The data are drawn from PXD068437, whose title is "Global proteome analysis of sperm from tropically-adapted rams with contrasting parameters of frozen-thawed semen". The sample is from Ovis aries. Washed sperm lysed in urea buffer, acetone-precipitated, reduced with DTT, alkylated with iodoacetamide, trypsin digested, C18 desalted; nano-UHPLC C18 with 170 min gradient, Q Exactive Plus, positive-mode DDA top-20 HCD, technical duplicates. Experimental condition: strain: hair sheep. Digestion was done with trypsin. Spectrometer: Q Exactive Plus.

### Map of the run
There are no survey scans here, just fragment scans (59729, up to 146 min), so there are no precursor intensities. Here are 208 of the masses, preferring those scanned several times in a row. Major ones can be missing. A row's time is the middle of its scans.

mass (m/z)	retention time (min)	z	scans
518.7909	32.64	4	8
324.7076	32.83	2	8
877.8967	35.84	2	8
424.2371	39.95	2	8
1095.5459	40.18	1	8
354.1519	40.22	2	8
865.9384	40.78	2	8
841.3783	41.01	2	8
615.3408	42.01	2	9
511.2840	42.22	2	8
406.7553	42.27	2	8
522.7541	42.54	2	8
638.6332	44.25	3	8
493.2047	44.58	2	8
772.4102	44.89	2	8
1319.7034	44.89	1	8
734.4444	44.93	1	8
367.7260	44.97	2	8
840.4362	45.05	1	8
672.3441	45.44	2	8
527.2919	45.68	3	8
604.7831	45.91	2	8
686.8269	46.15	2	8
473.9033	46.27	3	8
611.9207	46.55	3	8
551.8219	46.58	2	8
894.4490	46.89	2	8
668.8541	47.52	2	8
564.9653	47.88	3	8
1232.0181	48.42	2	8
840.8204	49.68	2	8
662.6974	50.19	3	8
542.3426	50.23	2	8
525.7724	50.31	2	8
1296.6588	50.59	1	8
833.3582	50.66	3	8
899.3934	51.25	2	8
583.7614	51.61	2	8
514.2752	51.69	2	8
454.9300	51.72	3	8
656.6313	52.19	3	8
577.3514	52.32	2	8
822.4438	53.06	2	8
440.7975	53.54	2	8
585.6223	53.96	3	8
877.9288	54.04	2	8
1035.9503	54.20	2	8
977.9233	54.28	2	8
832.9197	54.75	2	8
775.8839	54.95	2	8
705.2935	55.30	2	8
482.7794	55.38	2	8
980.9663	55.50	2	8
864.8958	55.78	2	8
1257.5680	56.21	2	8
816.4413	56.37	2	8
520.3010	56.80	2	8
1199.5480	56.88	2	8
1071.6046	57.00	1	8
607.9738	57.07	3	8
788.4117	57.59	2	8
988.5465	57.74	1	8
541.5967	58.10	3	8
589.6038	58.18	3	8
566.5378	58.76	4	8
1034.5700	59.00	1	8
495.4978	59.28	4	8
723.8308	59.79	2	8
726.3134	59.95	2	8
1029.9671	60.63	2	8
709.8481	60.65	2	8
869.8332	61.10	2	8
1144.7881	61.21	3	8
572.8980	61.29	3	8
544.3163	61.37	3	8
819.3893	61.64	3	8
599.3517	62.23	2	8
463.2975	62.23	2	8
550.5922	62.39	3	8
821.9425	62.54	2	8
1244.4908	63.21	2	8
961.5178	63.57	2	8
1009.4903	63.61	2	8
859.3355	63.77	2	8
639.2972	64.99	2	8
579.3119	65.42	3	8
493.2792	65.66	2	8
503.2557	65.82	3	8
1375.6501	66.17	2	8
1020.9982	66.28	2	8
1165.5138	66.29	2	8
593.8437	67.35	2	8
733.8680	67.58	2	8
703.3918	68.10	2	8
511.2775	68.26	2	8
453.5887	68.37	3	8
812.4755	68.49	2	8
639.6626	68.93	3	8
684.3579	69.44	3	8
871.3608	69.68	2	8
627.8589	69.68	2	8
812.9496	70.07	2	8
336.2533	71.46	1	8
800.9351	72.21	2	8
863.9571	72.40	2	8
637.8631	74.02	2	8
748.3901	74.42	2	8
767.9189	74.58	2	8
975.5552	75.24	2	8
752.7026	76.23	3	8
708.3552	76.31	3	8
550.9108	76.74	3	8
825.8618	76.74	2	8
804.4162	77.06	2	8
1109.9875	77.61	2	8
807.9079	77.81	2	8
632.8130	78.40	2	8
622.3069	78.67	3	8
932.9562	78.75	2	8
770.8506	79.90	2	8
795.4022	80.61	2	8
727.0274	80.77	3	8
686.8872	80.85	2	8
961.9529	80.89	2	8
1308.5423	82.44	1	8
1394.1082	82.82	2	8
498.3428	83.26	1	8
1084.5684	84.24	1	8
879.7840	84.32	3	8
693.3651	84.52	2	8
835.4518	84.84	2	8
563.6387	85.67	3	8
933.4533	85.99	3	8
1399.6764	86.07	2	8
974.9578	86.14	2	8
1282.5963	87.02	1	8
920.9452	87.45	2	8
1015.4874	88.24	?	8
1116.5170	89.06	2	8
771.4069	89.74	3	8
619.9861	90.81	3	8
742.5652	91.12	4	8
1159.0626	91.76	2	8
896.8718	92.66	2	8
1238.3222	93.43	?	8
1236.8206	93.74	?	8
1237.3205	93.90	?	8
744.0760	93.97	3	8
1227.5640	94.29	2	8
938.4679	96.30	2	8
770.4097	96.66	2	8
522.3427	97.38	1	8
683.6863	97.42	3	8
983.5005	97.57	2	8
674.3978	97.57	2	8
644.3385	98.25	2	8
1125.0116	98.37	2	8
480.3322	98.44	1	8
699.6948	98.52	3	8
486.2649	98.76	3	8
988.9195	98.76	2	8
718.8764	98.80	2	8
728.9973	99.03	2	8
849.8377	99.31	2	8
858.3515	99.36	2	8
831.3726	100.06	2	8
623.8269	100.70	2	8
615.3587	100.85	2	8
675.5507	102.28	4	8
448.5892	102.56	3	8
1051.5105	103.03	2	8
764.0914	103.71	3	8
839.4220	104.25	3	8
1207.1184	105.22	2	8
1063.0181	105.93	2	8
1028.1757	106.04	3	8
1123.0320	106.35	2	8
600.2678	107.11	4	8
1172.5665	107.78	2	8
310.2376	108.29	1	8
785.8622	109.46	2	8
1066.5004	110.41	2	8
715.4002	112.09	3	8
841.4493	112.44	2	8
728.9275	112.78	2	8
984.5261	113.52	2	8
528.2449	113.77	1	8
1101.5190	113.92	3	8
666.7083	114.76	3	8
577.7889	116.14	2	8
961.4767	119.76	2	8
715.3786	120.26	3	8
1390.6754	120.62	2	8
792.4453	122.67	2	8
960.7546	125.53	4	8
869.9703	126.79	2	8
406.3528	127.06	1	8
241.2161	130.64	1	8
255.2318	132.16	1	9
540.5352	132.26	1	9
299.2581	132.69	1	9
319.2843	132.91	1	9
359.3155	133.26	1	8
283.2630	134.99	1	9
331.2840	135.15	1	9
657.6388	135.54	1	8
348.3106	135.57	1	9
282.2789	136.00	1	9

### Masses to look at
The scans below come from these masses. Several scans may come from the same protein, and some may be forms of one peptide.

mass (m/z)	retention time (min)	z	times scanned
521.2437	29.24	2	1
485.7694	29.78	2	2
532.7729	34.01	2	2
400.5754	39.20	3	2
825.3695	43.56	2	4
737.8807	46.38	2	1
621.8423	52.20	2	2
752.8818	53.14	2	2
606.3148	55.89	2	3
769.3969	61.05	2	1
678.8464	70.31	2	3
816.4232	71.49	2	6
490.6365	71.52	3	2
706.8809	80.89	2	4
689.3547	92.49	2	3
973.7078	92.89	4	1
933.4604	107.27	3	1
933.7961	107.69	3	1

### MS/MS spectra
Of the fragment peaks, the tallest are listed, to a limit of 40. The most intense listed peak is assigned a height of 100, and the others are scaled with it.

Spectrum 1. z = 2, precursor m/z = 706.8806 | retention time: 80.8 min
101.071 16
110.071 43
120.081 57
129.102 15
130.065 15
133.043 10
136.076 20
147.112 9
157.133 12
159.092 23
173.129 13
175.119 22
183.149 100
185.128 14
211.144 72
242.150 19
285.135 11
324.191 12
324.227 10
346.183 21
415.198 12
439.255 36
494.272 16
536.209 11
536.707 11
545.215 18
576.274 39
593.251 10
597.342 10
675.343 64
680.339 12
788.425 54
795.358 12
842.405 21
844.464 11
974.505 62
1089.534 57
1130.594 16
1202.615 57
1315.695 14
Fragment matches: y1 +R (175.12), y3 +NG (346.18), y5 +TE (576.27), y6 +V (675.34), y7 +L (788.43), y8 +W (974.51), y9 +D (1089.53), y10 +L (1202.62), y11 +L (1315.70), b2 +PL (211.14), b3 +L (324.23), b4 +D (439.26), a2 (183.15), int LDW (415.20), imm W (159.09)
Potential peptides:
1) PLLDWLVTENGR (confidence 0.99)
Protein: Angiotensin-converting enzyme (JEQ12_002624, A0A835ZYJ7)

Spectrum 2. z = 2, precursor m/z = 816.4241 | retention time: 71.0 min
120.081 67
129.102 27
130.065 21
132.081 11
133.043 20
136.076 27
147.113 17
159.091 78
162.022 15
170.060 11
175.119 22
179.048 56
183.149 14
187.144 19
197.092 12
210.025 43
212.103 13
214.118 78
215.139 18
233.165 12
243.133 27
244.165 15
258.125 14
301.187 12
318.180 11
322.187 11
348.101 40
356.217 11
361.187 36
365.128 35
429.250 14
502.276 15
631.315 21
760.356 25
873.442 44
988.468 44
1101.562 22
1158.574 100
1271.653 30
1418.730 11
Fragment matches: y1 +R (175.12), y4 +QQA (502.28), y5 +E (631.32), y6 +E (760.36), y7 +L (873.44), y8 +D (988.47), y9 +L (1101.56), y10 +G (1158.57), y11 +L (1271.65), y12 +F (1418.73), b2 +VN (214.12), b3 +F (361.19), b2-NH3 (197.09), int LE-CO (215.14), int LE (243.13), int FLG (318.18), imm F (120.08)
Potential peptides:
1) VNFLGLDLEEQQAR (confidence 0.99)
Protein: Angiotensin-converting enzyme (JEQ12_002624, A0A835ZYJ7)

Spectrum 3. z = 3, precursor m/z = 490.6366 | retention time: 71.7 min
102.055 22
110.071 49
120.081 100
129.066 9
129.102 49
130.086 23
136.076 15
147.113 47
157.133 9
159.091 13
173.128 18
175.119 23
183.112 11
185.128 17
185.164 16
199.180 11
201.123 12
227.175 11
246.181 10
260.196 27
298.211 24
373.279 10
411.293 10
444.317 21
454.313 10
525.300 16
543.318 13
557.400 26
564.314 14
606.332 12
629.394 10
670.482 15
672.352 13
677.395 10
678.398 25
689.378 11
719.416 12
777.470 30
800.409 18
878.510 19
Fragment matches: y1 +K (147.11), y2 +L (260.20), y3 +I (373.28), y4 +A (444.32), y5 +L (557.40), y6 +L (670.48), b5 (543.32), b6 +E (672.35), b7 +Q (800.41), y1-H2O (129.10), y1-NH3 (130.09), b5-H2O (525.30), int LLA (298.21), int LLAI (411.29), imm E (102.06)
Potential peptides:
1) KIEATEQLLAILK (confidence 0.99)
Protein: Cilia and flagella associated protein 210 (CFAP210, A0AC11AWG5)

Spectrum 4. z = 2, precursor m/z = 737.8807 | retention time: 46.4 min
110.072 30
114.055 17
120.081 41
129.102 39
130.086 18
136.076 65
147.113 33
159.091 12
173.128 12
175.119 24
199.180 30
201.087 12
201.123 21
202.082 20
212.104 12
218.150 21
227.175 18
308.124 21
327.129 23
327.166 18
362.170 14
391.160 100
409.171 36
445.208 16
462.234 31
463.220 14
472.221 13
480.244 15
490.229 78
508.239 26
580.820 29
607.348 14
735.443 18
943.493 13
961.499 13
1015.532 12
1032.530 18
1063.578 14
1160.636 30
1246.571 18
Fragment matches: y1 +K (147.11), y2 +A (218.15), y5 +EFL (607.35), y6 +K (735.44), y9 +NDV (1063.58), y10 +P (1160.64), y10++ (580.82), b1 +(ac)-A (114.06), b2 +S (201.09), y1-H2O (129.10), y1-NH3 (130.09), y2-NH3 (201.12), b9-H2O++ (490.23), int PND (327.13), imm F (120.08)
Potential peptides:
1) (ac)-ASNPNDVKEFLAK (confidence 0.99)
Protein: a variant or close relative of cAMP-dependent protein kinase catalytic subunit alpha (PRKACA, Q9MZD9)

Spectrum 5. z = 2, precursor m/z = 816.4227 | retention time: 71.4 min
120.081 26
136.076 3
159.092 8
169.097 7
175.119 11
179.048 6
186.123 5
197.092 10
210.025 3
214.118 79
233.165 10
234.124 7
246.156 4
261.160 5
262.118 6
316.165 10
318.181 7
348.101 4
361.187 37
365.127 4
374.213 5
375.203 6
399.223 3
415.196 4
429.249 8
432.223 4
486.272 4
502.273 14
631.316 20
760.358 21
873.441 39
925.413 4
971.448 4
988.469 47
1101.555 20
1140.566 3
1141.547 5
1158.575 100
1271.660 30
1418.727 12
The same precursor as scan 2 and at about the same time. Shared peaks include scan 2's y5, y6, y7, y8, y9, y10, y11 and y12.
Fragment matches: y1 +R (175.12), y2 +A (246.16), y3 +Q (374.21), y4 +Q (502.27), y5 +E (631.32), y6 +E (760.36), y7 +L (873.44), y8 +D (988.47), y9 +L (1101.56), y10 +G (1158.58), y11 +L (1271.66), y12 +F (1418.73), b2 +VN (214.12), b3 +F (361.19), y8-NH3 (971.45), y10-H2O (1140.57), y10-NH3 (1141.55), b2-NH3 (197.09), a2 (186.12), int FL-CO (233.17), int NF-CO (234.12), int FL (261.16), int NF (262.12), int FLG (318.18), int NFL (375.20), int LGLD (399.22), int NFLG (432.22), imm F (120.08)
Potential peptides:
1) VNFLGLDLEEQQAR (confidence 0.99)
Protein: Angiotensin-converting enzyme (JEQ12_002624, A0A835ZYJ7)

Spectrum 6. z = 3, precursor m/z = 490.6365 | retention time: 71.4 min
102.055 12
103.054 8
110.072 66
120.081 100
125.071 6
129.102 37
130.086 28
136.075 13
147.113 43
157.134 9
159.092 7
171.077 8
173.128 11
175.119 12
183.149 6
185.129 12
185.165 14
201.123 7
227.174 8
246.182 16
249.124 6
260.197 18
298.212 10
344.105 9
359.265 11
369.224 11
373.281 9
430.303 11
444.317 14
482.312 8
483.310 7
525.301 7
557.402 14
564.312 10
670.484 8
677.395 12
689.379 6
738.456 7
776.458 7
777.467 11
Same precursor as scan 3 and at about the same time. The peaks in common include that scan's y1, y2, y3, y4, y5 and y6.
Fragment matches: y1 +K (147.11), y2 +L (260.20), y3 +I (373.28), y4 +A (444.32), y5 +L (557.40), y6 +L (670.48), y1-H2O (129.10), y1-NH3 (130.09), b5-H2O (525.30), int LLA (298.21), imm E (102.06)
Potential peptides:
1) KIEATEQLLAILK (confidence 0.99)
Protein: Cilia and flagella associated protein 210 (CFAP210, A0AC11AWG5)

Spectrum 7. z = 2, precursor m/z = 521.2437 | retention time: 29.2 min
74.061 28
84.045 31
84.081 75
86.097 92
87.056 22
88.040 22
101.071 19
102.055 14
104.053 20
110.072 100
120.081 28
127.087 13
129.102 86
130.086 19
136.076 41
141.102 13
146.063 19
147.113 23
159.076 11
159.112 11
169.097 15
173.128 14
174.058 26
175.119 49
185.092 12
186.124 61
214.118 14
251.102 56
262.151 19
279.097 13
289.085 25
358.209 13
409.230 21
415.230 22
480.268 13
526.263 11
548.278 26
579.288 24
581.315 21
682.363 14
Fragment matches: y1 +R (175.12), y3 +PH (409.23), y4 +A (480.27), y5 +T (581.32), y6 +T (682.36), b1 +(ac)-M (174.06), b2 +D (289.09), a1 (146.06), imm T (74.06), imm D (88.04), imm M (104.05), imm H (110.07)
Potential peptides:
1) (ac)-MDATTAPHR (confidence 0.99)
Protein: Adenylate kinase 8 (JEQ12_013446, A0A836AHU6)

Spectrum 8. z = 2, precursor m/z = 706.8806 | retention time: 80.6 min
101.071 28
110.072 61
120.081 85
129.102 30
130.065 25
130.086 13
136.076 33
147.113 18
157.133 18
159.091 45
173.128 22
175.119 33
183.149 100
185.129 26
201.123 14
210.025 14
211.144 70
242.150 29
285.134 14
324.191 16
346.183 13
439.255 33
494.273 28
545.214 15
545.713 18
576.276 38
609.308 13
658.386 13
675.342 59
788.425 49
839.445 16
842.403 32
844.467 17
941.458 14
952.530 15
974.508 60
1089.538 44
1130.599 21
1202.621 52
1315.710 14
The same precursor as scan 1 and at about the same time. The peaks in common include scan 1's y3, y5, y6, y7, y8, y9, y10 and y11.
Fragment matches: y1 +R (175.12), y3 +NG (346.18), y5 +TE (576.28), y6 +V (675.34), y7 +L (788.43), y8 +W (974.51), y9 +D (1089.54), y10 +L (1202.62), y11 +L (1315.71), b2 +PL (211.14), b4 +LD (439.26), a2 (183.15), int VT-CO (173.13), int VT (201.12), imm W (159.09)
Potential peptides:
1) PLLDWLVTENGR (confidence 0.99)
Protein: Angiotensin-converting enzyme (JEQ12_002624, A0A835ZYJ7)

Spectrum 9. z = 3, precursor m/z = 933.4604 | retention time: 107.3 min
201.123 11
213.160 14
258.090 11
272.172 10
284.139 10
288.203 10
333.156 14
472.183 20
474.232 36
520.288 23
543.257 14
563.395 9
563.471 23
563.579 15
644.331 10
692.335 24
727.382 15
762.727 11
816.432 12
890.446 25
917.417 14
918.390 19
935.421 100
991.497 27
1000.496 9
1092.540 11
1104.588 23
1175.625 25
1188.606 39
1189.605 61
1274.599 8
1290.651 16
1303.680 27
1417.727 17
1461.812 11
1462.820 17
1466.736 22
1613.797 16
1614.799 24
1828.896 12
Fragment matches: y6 (727.38), y7 +Y (890.45), y8 +T (991.50), y9 +L (1104.59), y10 +A (1175.63), y11 +Q (1303.68), y12 +Y (1466.74), y13 +F (1613.80), y18++ (1092.54), b2 +VI (213.16), int PC(cam)VD (472.18), y13 iso1 (1614.80)
Potential peptides:
1) VISADQPC(cam)VDVFYQALTYVQTSHR as its M+1 isotope (confidence 0.90)
Protein: Adenylate kinase 8 (JEQ12_013446, A0A836AHU6)

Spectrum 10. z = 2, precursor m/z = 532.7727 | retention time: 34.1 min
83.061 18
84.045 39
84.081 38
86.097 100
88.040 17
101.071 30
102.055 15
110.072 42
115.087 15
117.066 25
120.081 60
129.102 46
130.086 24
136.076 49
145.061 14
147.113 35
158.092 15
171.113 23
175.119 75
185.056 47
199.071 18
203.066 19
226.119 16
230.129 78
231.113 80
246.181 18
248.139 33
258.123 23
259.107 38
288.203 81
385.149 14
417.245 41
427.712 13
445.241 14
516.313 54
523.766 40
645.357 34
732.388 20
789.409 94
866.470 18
Fragment matches: y1 +R (175.12), y2 +L (288.20), y3 +E (417.25), y4 +V (516.31), y5 +E (645.36), y6 +S (732.39), y7 +G (789.41), y1-NH3 (158.09), b2-H2O (258.12), b2-NH3 (259.11), a1 (101.07), a2 (248.14), prec-H2O++ (523.77), int GS-CO (117.07), int GS (145.06), imm E-H2O (84.05), imm L/I (86.10), imm E (102.06), imm F (120.08)
Potential peptides:
1) QFGSEVELR (confidence 0.99)
Protein: Angiotensin-converting enzyme (JEQ12_002624, A0A835ZYJ7)

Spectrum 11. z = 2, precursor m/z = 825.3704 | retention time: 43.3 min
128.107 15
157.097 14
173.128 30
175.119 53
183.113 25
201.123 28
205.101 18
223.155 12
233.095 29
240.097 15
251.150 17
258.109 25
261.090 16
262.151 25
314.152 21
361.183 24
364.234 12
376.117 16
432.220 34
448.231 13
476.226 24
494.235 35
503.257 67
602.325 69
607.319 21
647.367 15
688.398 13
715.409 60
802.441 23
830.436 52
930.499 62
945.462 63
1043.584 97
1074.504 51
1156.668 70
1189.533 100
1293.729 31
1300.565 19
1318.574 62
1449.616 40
Fragment matches: -
Potential peptides: unassigned
Several fragments fit a peptide of similar m/z: EQVHLIQNAIIESR (2+), giving y1 (175.12), b2 (258.11), y2 (262.15), b4 (494.24), b5 (607.32), y6 (688.40), y7 (802.44), y8 (930.50), y9 (1043.58), y10 (1156.67), y11 (1293.73)

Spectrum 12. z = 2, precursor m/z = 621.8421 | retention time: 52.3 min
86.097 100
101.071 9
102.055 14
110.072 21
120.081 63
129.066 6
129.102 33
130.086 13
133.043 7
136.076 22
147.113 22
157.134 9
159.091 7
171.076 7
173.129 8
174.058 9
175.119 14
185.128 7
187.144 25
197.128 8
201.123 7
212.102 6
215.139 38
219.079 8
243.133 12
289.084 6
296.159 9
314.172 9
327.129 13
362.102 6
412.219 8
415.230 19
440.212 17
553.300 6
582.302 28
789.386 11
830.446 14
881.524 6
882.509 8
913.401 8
Fragment matches: y1 +K (147.11), y7 (830.45), b2 +EI (243.13), b3 +A (314.17), y1-H2O (129.10), y1-NH3 (130.09), b3-H2O (296.16), a1 (102.06), a2 (215.14), int PDN (327.13), int PDNI (440.21), int PDNII (553.30), imm L/I (86.10)
Potential peptides:
1) EIAVPDNIIMK (confidence 0.90)
Protein: Adenylate kinase 8 (JEQ12_013446, A0A836AHU6)

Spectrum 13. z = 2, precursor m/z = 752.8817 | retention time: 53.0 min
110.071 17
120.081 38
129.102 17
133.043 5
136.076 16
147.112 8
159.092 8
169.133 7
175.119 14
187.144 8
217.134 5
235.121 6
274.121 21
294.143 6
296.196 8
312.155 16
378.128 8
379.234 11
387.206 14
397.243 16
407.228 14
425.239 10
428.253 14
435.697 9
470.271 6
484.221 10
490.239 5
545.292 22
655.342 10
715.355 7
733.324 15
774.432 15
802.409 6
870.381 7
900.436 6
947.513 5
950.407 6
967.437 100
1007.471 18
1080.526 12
Fragment matches: y1 +R (175.12), y3 +WE (490.24), y5 +NE (733.32), y6 +H (870.38), y6++ (435.70), y7 +P (967.44), y7++ (484.22), y8 +I (1080.53), b3 +(pyro)-QVT (312.16), b4 +I (425.24), y7-NH3 (950.41), b3-H2O (294.14), b4-H2O (407.23), a4 (397.24), imm H (110.07), imm W (159.09)
Potential peptides:
1) (pyro)-QVTIIPHNEWER (confidence 0.99)
Protein: Cilia and flagella associated protein 210 (CFAP210, A0AC11AWG5)

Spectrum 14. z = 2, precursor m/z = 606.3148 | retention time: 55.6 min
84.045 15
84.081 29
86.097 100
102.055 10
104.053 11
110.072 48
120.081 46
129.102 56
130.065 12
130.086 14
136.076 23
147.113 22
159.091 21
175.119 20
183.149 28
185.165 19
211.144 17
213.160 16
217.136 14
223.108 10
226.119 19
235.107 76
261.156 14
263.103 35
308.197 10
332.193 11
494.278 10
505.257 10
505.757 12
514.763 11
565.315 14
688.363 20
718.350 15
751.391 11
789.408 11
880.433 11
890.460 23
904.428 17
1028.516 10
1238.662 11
Fragment matches: -
Potential peptides: unknown

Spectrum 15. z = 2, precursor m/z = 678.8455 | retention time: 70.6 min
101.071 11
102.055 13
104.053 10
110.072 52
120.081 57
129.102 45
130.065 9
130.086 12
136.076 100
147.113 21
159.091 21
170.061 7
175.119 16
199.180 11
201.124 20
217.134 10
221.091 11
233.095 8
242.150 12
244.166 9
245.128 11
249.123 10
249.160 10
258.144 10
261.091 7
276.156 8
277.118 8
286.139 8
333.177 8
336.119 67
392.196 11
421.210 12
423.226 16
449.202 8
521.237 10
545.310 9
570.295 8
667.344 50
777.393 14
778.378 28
Fragment matches: y1 +K (147.11), y2 +E (276.16), y3 +F (423.23), y4 +F (570.30), y5 +P (667.34), b2 +YG (221.09), b3 +D (336.12), b4 +L (449.20), y1-H2O (129.10), y1-NH3 (130.09), y2-H2O (258.14), y6-H2O (777.39), y6-NH3 (778.38), a4 (421.21), int PF-CO (217.13), int IQ (242.15), int PF (245.13), int FE-CO (249.12), int FE (277.12), int GDL (286.14), int PFF (392.20), int PFFE (521.24), imm Q (101.07), imm E (102.06), imm F (120.08), imm Y (136.08)
Potential peptides:
1) YGDLIQPFFEK (confidence 0.99)
Protein: Adenylate kinase 8 (JEQ12_013446, A0A836AHU6)

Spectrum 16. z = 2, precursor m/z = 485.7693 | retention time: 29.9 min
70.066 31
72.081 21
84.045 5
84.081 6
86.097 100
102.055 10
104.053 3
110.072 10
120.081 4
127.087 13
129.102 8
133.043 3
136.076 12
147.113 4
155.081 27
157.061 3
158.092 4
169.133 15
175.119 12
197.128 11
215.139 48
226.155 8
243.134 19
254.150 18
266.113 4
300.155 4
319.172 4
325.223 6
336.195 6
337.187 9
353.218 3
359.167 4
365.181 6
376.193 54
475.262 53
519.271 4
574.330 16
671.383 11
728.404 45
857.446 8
Fragment matches: y1 +R (175.12), y3 +SG (319.17), y4 +G (376.19), y5 +V (475.26), y6 +V (574.33), y7 +P (671.38), y7++ (336.20), y8 +G (728.40), y9 +E (857.45), b2 +LE (243.13), b3 +G (300.16), y1-NH3 (158.09), y4-NH3 (359.17), a2 (215.14), int GP-CO (127.09), int GP (155.08), int PV-CO (169.13), int PV (197.13), int GPV (254.15), int GPVV (353.22), imm P (70.07), imm V (72.08), imm E-H2O (84.05), imm L/I (86.10), imm E (102.06)
Potential peptides:
1) LEGPVVGSGR (confidence 0.99)
Protein: Angiotensin-converting enzyme (JEQ12_002624, A0A835ZYJ7)

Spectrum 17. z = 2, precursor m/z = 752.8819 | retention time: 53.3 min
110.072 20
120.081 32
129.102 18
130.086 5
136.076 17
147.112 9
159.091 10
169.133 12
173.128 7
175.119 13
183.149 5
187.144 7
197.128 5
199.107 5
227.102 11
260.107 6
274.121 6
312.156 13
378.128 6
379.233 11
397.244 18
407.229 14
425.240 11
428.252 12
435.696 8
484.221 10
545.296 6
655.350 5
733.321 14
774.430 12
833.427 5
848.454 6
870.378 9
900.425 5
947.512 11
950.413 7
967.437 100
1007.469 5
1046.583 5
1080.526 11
Same precursor as scan 13 and at about the same time. Shared peaks include that scan's b4, y1, y5, y6, y6++, y7, y7++ and y8.
Fragment matches: y1 +R (175.12), y5 (733.32), y6 +H (870.38), y6++ (435.70), y7 +P (967.44), y7++ (484.22), y8 +I (1080.53), b3 +(pyro)-QVT (312.16), b4 +I (425.24), y7-NH3 (950.41), b4-H2O (407.23), a4 (397.24), imm H (110.07), imm W (159.09)
Potential peptides:
1) (pyro)-QVTIIPHNEWER (confidence 0.99)
Protein: Cilia and flagella associated protein 210 (CFAP210, A0AC11AWG5)

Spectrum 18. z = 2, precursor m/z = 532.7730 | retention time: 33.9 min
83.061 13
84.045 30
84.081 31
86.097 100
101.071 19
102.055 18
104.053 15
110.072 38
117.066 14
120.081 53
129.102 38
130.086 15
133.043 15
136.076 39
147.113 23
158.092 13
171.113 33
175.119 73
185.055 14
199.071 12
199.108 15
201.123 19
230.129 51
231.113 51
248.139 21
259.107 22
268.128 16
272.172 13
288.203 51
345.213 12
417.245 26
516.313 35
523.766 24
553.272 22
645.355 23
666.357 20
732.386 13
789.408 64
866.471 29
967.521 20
Same precursor as scan 10 and at about the same time. The peaks in common include scan 10's y1, y2, y3, y4, y5, y6 and y7.
Fragment matches: y1 +R (175.12), y2 +L (288.20), y3 +E (417.25), y4 +V (516.31), y5 +E (645.36), y6 +S (732.39), y7 +G (789.41), y1-NH3 (158.09), b2-NH3 (259.11), a1 (101.07), a2 (248.14), prec-H2O++ (523.77), imm E-H2O (84.05), imm L/I (86.10), imm E (102.06), imm F (120.08)
Potential peptides:
1) QFGSEVELR (confidence 0.99)
Protein: Angiotensin-converting enzyme (JEQ12_002624, A0A835ZYJ7)

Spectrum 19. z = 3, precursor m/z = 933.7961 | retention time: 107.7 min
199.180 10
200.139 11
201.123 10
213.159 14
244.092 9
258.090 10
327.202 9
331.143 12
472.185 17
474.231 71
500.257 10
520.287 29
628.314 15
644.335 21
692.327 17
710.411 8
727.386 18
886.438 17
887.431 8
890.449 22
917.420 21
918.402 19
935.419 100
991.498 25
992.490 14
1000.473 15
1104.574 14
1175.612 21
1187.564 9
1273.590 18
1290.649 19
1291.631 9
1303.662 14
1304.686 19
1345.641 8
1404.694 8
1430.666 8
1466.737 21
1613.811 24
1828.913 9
Fragment matches: y4 (500.26), y5 +Q (628.31), y6 +V (727.39), y7 +Y (890.45), y8 +T (991.50), y9 +L (1104.57), y10 +A (1175.61), y11 +Q (1303.66), y12 +Y (1466.74), y13 +F (1613.81), b2 +VI (213.16), int PC(cam)VD (472.19)
Potential peptides:
1) VISADQPC(cam)VDVFYQALTYVQTSHR as its M+2 isotope (confidence 0.90)
Protein: Adenylate kinase 8 (JEQ12_013446, A0A836AHU6)

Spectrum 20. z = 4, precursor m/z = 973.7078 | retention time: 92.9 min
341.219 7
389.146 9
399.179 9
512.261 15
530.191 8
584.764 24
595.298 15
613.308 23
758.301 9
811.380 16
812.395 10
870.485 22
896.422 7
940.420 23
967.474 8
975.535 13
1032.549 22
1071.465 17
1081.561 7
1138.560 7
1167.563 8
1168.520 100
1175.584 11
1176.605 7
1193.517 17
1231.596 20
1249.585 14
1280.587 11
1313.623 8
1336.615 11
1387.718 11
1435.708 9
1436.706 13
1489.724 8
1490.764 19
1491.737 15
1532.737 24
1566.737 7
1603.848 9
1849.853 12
Fragment matches: y7 (811.38), y8 +E (940.42), y9 +M (1071.47), y10 +P (1168.52), y10++ (584.76), b4 (399.18), b5 +I (512.26), b6 +T (613.31), b9 +PAD (896.42), b22++ (1138.56), b24++ +GE (1231.60), y11-H2O (1249.59), b6-H2O (595.30), int PMEGD (530.19)
Potential peptides:
1) GHGFITPADGGPDIFLHISDVEGEYVPMEGDEVTYK (confidence 0.90)
Protein: Calcium regulated heat stable protein 1 (CARHSP1, A0AC11CRR6)

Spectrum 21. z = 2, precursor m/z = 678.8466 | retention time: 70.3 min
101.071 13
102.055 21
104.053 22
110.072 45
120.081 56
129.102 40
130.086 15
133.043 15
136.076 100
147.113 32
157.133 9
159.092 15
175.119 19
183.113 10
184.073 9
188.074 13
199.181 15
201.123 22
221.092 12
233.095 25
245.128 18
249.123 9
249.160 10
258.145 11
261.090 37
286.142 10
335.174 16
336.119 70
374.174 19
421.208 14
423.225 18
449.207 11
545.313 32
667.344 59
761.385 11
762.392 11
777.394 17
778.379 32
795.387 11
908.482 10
The same precursor as scan 15 and at about the same time. Recurring here: scan 15's b2, b3, b4, y1, y3 and y5.
Fragment matches: y1 +K (147.11), y3 +FE (423.23), y5 +PF (667.34), y7 +IQ (908.48), b2 +YG (221.09), b3 +D (336.12), b4 +L (449.21), y1-H2O (129.10), y1-NH3 (130.09), y2-H2O (258.15), y6-H2O (777.39), y6-NH3 (778.38), a4 (421.21), int PF (245.13), int GDL (286.14), imm Q (101.07), imm E (102.06), imm F (120.08), imm Y (136.08)
Potential peptides:
1) YGDLIQPFFEK (confidence 0.99)
Protein: Adenylate kinase 8 (JEQ12_013446, A0A836AHU6)

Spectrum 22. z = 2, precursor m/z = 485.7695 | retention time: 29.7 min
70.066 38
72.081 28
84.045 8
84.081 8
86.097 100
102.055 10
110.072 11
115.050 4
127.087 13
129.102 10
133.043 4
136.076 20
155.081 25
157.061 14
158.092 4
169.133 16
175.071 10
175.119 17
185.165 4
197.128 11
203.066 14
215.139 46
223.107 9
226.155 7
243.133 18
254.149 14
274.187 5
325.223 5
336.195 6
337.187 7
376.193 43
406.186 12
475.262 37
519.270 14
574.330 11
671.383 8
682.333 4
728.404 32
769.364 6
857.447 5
The same precursor as scan 16 and at about the same time. The peaks in common include that scan's y1, y4, y5, y6, y7, y7++, y8 and y9.
Fragment matches: y1 +R (175.12), y4 +GSG (376.19), y5 +V (475.26), y6 +V (574.33), y7 +P (671.38), y7++ (336.20), y8 +G (728.40), y9 +E (857.45), b2 +LE (243.13), y1-NH3 (158.09), a2 (215.14), int GP-CO (127.09), int GP (155.08), int PV-CO (169.13), int PV (197.13), int GPV (254.15), imm P (70.07), imm V (72.08), imm E-H2O (84.05), imm L/I (86.10), imm E (102.06)
Potential peptides:
1) LEGPVVGSGR (confidence 0.99)
Protein: Angiotensin-converting enzyme (JEQ12_002624, A0A835ZYJ7)
Another precursor seems to contribute: SDSYIC(cam)AR (2+), giving b2 (203.07), y3 (406.19), y4 (519.27), y5 (682.33), y6 (769.36)

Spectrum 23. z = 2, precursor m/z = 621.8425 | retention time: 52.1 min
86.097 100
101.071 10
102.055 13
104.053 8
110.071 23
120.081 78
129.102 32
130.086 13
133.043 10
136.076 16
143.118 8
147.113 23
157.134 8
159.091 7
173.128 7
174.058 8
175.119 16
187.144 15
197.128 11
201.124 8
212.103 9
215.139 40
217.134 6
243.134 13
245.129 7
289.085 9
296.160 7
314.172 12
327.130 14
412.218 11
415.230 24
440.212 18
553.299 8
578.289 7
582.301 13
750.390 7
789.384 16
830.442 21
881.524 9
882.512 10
The same precursor as scan 12 and at about the same time. Shared peaks include scan 12's b2, b3, y1 and y7.
Fragment matches: y1 +K (147.11), y7 (830.44), b2 +EI (243.13), b3 +A (314.17), y1-H2O (129.10), y1-NH3 (130.09), b3-H2O (296.16), a1 (102.06), a2 (215.14), int PDN (327.13), int PDNI (440.21), int PDNII (553.30), imm L/I (86.10), imm M (104.05)
Potential peptides:
1) EIAVPDNIIMK (confidence 0.90)
Protein: Adenylate kinase 8 (JEQ12_013446, A0A836AHU6)

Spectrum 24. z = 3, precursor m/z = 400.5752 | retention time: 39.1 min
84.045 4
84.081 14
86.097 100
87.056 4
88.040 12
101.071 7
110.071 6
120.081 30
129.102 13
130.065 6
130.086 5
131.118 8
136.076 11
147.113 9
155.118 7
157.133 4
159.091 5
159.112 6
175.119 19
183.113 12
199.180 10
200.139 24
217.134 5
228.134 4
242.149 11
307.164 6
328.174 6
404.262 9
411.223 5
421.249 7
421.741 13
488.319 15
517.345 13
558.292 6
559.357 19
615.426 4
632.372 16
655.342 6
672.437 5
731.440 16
Fragment matches: y1 +R (175.12), y3 +TK (404.26), y4 +L (517.35), y5 +D (632.37), y6 +V (731.44), b2 +NL (228.13), y7-H2O++ (421.25), y7-NH3++ (421.74), a1 (87.06), a2 (200.14), int LQ (242.15), imm Q-NH3 (84.05), imm K-NH3 (84.08), imm L/I (86.10), imm D (88.04), imm Q (101.07)
Potential peptides:
1) NLLQVDLTKR (confidence 0.99)
Protein: cAMP-dependent protein kinase catalytic subunit alpha (PRKACA, Q9MZD9)

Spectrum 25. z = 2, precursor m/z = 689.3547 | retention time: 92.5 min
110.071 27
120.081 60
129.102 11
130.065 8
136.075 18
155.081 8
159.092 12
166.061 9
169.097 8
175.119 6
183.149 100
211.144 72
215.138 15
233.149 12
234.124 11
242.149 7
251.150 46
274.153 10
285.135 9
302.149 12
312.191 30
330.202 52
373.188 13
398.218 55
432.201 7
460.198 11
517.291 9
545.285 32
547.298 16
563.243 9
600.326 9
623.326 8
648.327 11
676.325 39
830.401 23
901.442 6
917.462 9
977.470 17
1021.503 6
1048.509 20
Fragment matches: -
Potential peptides: none found

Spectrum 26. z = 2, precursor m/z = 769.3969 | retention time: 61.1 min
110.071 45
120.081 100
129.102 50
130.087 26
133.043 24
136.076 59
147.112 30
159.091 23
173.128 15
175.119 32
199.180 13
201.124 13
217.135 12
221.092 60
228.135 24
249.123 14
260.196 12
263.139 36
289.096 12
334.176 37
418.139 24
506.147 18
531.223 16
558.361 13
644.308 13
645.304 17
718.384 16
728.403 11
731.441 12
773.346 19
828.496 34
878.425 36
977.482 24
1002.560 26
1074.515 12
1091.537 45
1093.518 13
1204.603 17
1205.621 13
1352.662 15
Fragment matches: y1 +K (147.11), y2 +L (260.20), y5 +GQL (558.36), y6 +C(cam) (718.38), y7 +C(cam) (878.43), y8 +V (977.48), y9 +N (1091.54), y10 +I (1204.60), b2 +YG (221.09), b3 +L (334.18), y1-H2O (129.10), y1-NH3 (130.09), y9-NH3 (1074.52), int C(cam)C(cam)GQ (506.15), imm C(cam) (133.04), imm Y (136.08)
Potential peptides:
1) YGLINVC(cam)C(cam)GQLLK (confidence 0.99)
Protein: Adenylate kinase 8 (JEQ12_013446, A0A836AHU6)

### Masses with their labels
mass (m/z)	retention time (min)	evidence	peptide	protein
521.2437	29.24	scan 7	(ac)-MDATTAPHR	Adenylate kinase 8 (A0A836AHU6)
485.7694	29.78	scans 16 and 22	LEGPVVGSGR	Angiotensin-converting enzyme (A0A835ZYJ7)
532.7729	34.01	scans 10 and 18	QFGSEVELR	Angiotensin-converting enzyme (A0A835ZYJ7)
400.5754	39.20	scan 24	NLLQVDLTKR	PRKACA
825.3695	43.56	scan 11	unknown	-
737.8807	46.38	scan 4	(ac)-ASNPNDVKEFLAK	a variant or close relative of PRKACA
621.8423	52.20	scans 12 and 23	EIAVPDNIIMK	Adenylate kinase 8 (A0A836AHU6)
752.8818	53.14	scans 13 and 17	(pyro)-QVTIIPHNEWER	CFAP210
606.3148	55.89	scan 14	unknown	-
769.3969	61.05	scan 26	YGLINVC(cam)C(cam)GQLLK	Adenylate kinase 8 (A0A836AHU6)
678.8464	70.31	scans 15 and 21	YGDLIQPFFEK	Adenylate kinase 8 (A0A836AHU6)
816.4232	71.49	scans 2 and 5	VNFLGLDLEEQQAR	Angiotensin-converting enzyme (A0A835ZYJ7)
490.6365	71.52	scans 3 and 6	KIEATEQLLAILK	CFAP210
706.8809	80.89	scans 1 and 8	PLLDWLVTENGR	Angiotensin-converting enzyme (A0A835ZYJ7)
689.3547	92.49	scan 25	unknown	-
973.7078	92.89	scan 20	GHGFITPADGGPDIFLHISDVEGEYVPMEGDEVTYK	CARHSP1
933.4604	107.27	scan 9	VISADQPC(cam)VDVFYQALTYVQTSHR as its M+1 isotope	Adenylate kinase 8 (A0A836AHU6)
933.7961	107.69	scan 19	VISADQPC(cam)VDVFYQALTYVQTSHR as its M+2 isotope	Adenylate kinase 8 (A0A836AHU6)

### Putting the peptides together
- Scans 1, 2, 5, 8, 10, 16, 18 and 22: 4 peptides of Angiotensin-converting enzyme (JEQ12_002624, A0A835ZYJ7). These scans cover residues 1218-1229, 1248-1271 and 1311-1319 of its 1321 residues.
- Scans 3, 6, 13 and 17: 2 peptides of Cilia and flagella associated protein 210 (CFAP210, A0AC11AWG5). These scans cover residues 40-51 and 390-402 of its 547 residues.
- Scans 4 and 24: 2 peptides of cAMP-dependent protein kinase catalytic subunit alpha (PRKACA, Q9MZD9) or of its close relatives.
- Scans 7, 9, 12, 15, 19, 21, 23 and 26: 5 peptides of Adenylate kinase 8 (JEQ12_013446, A0A836AHU6). These scans cover residues 1-9, 239-262, 292-304 and 313-334 of its 479 residues.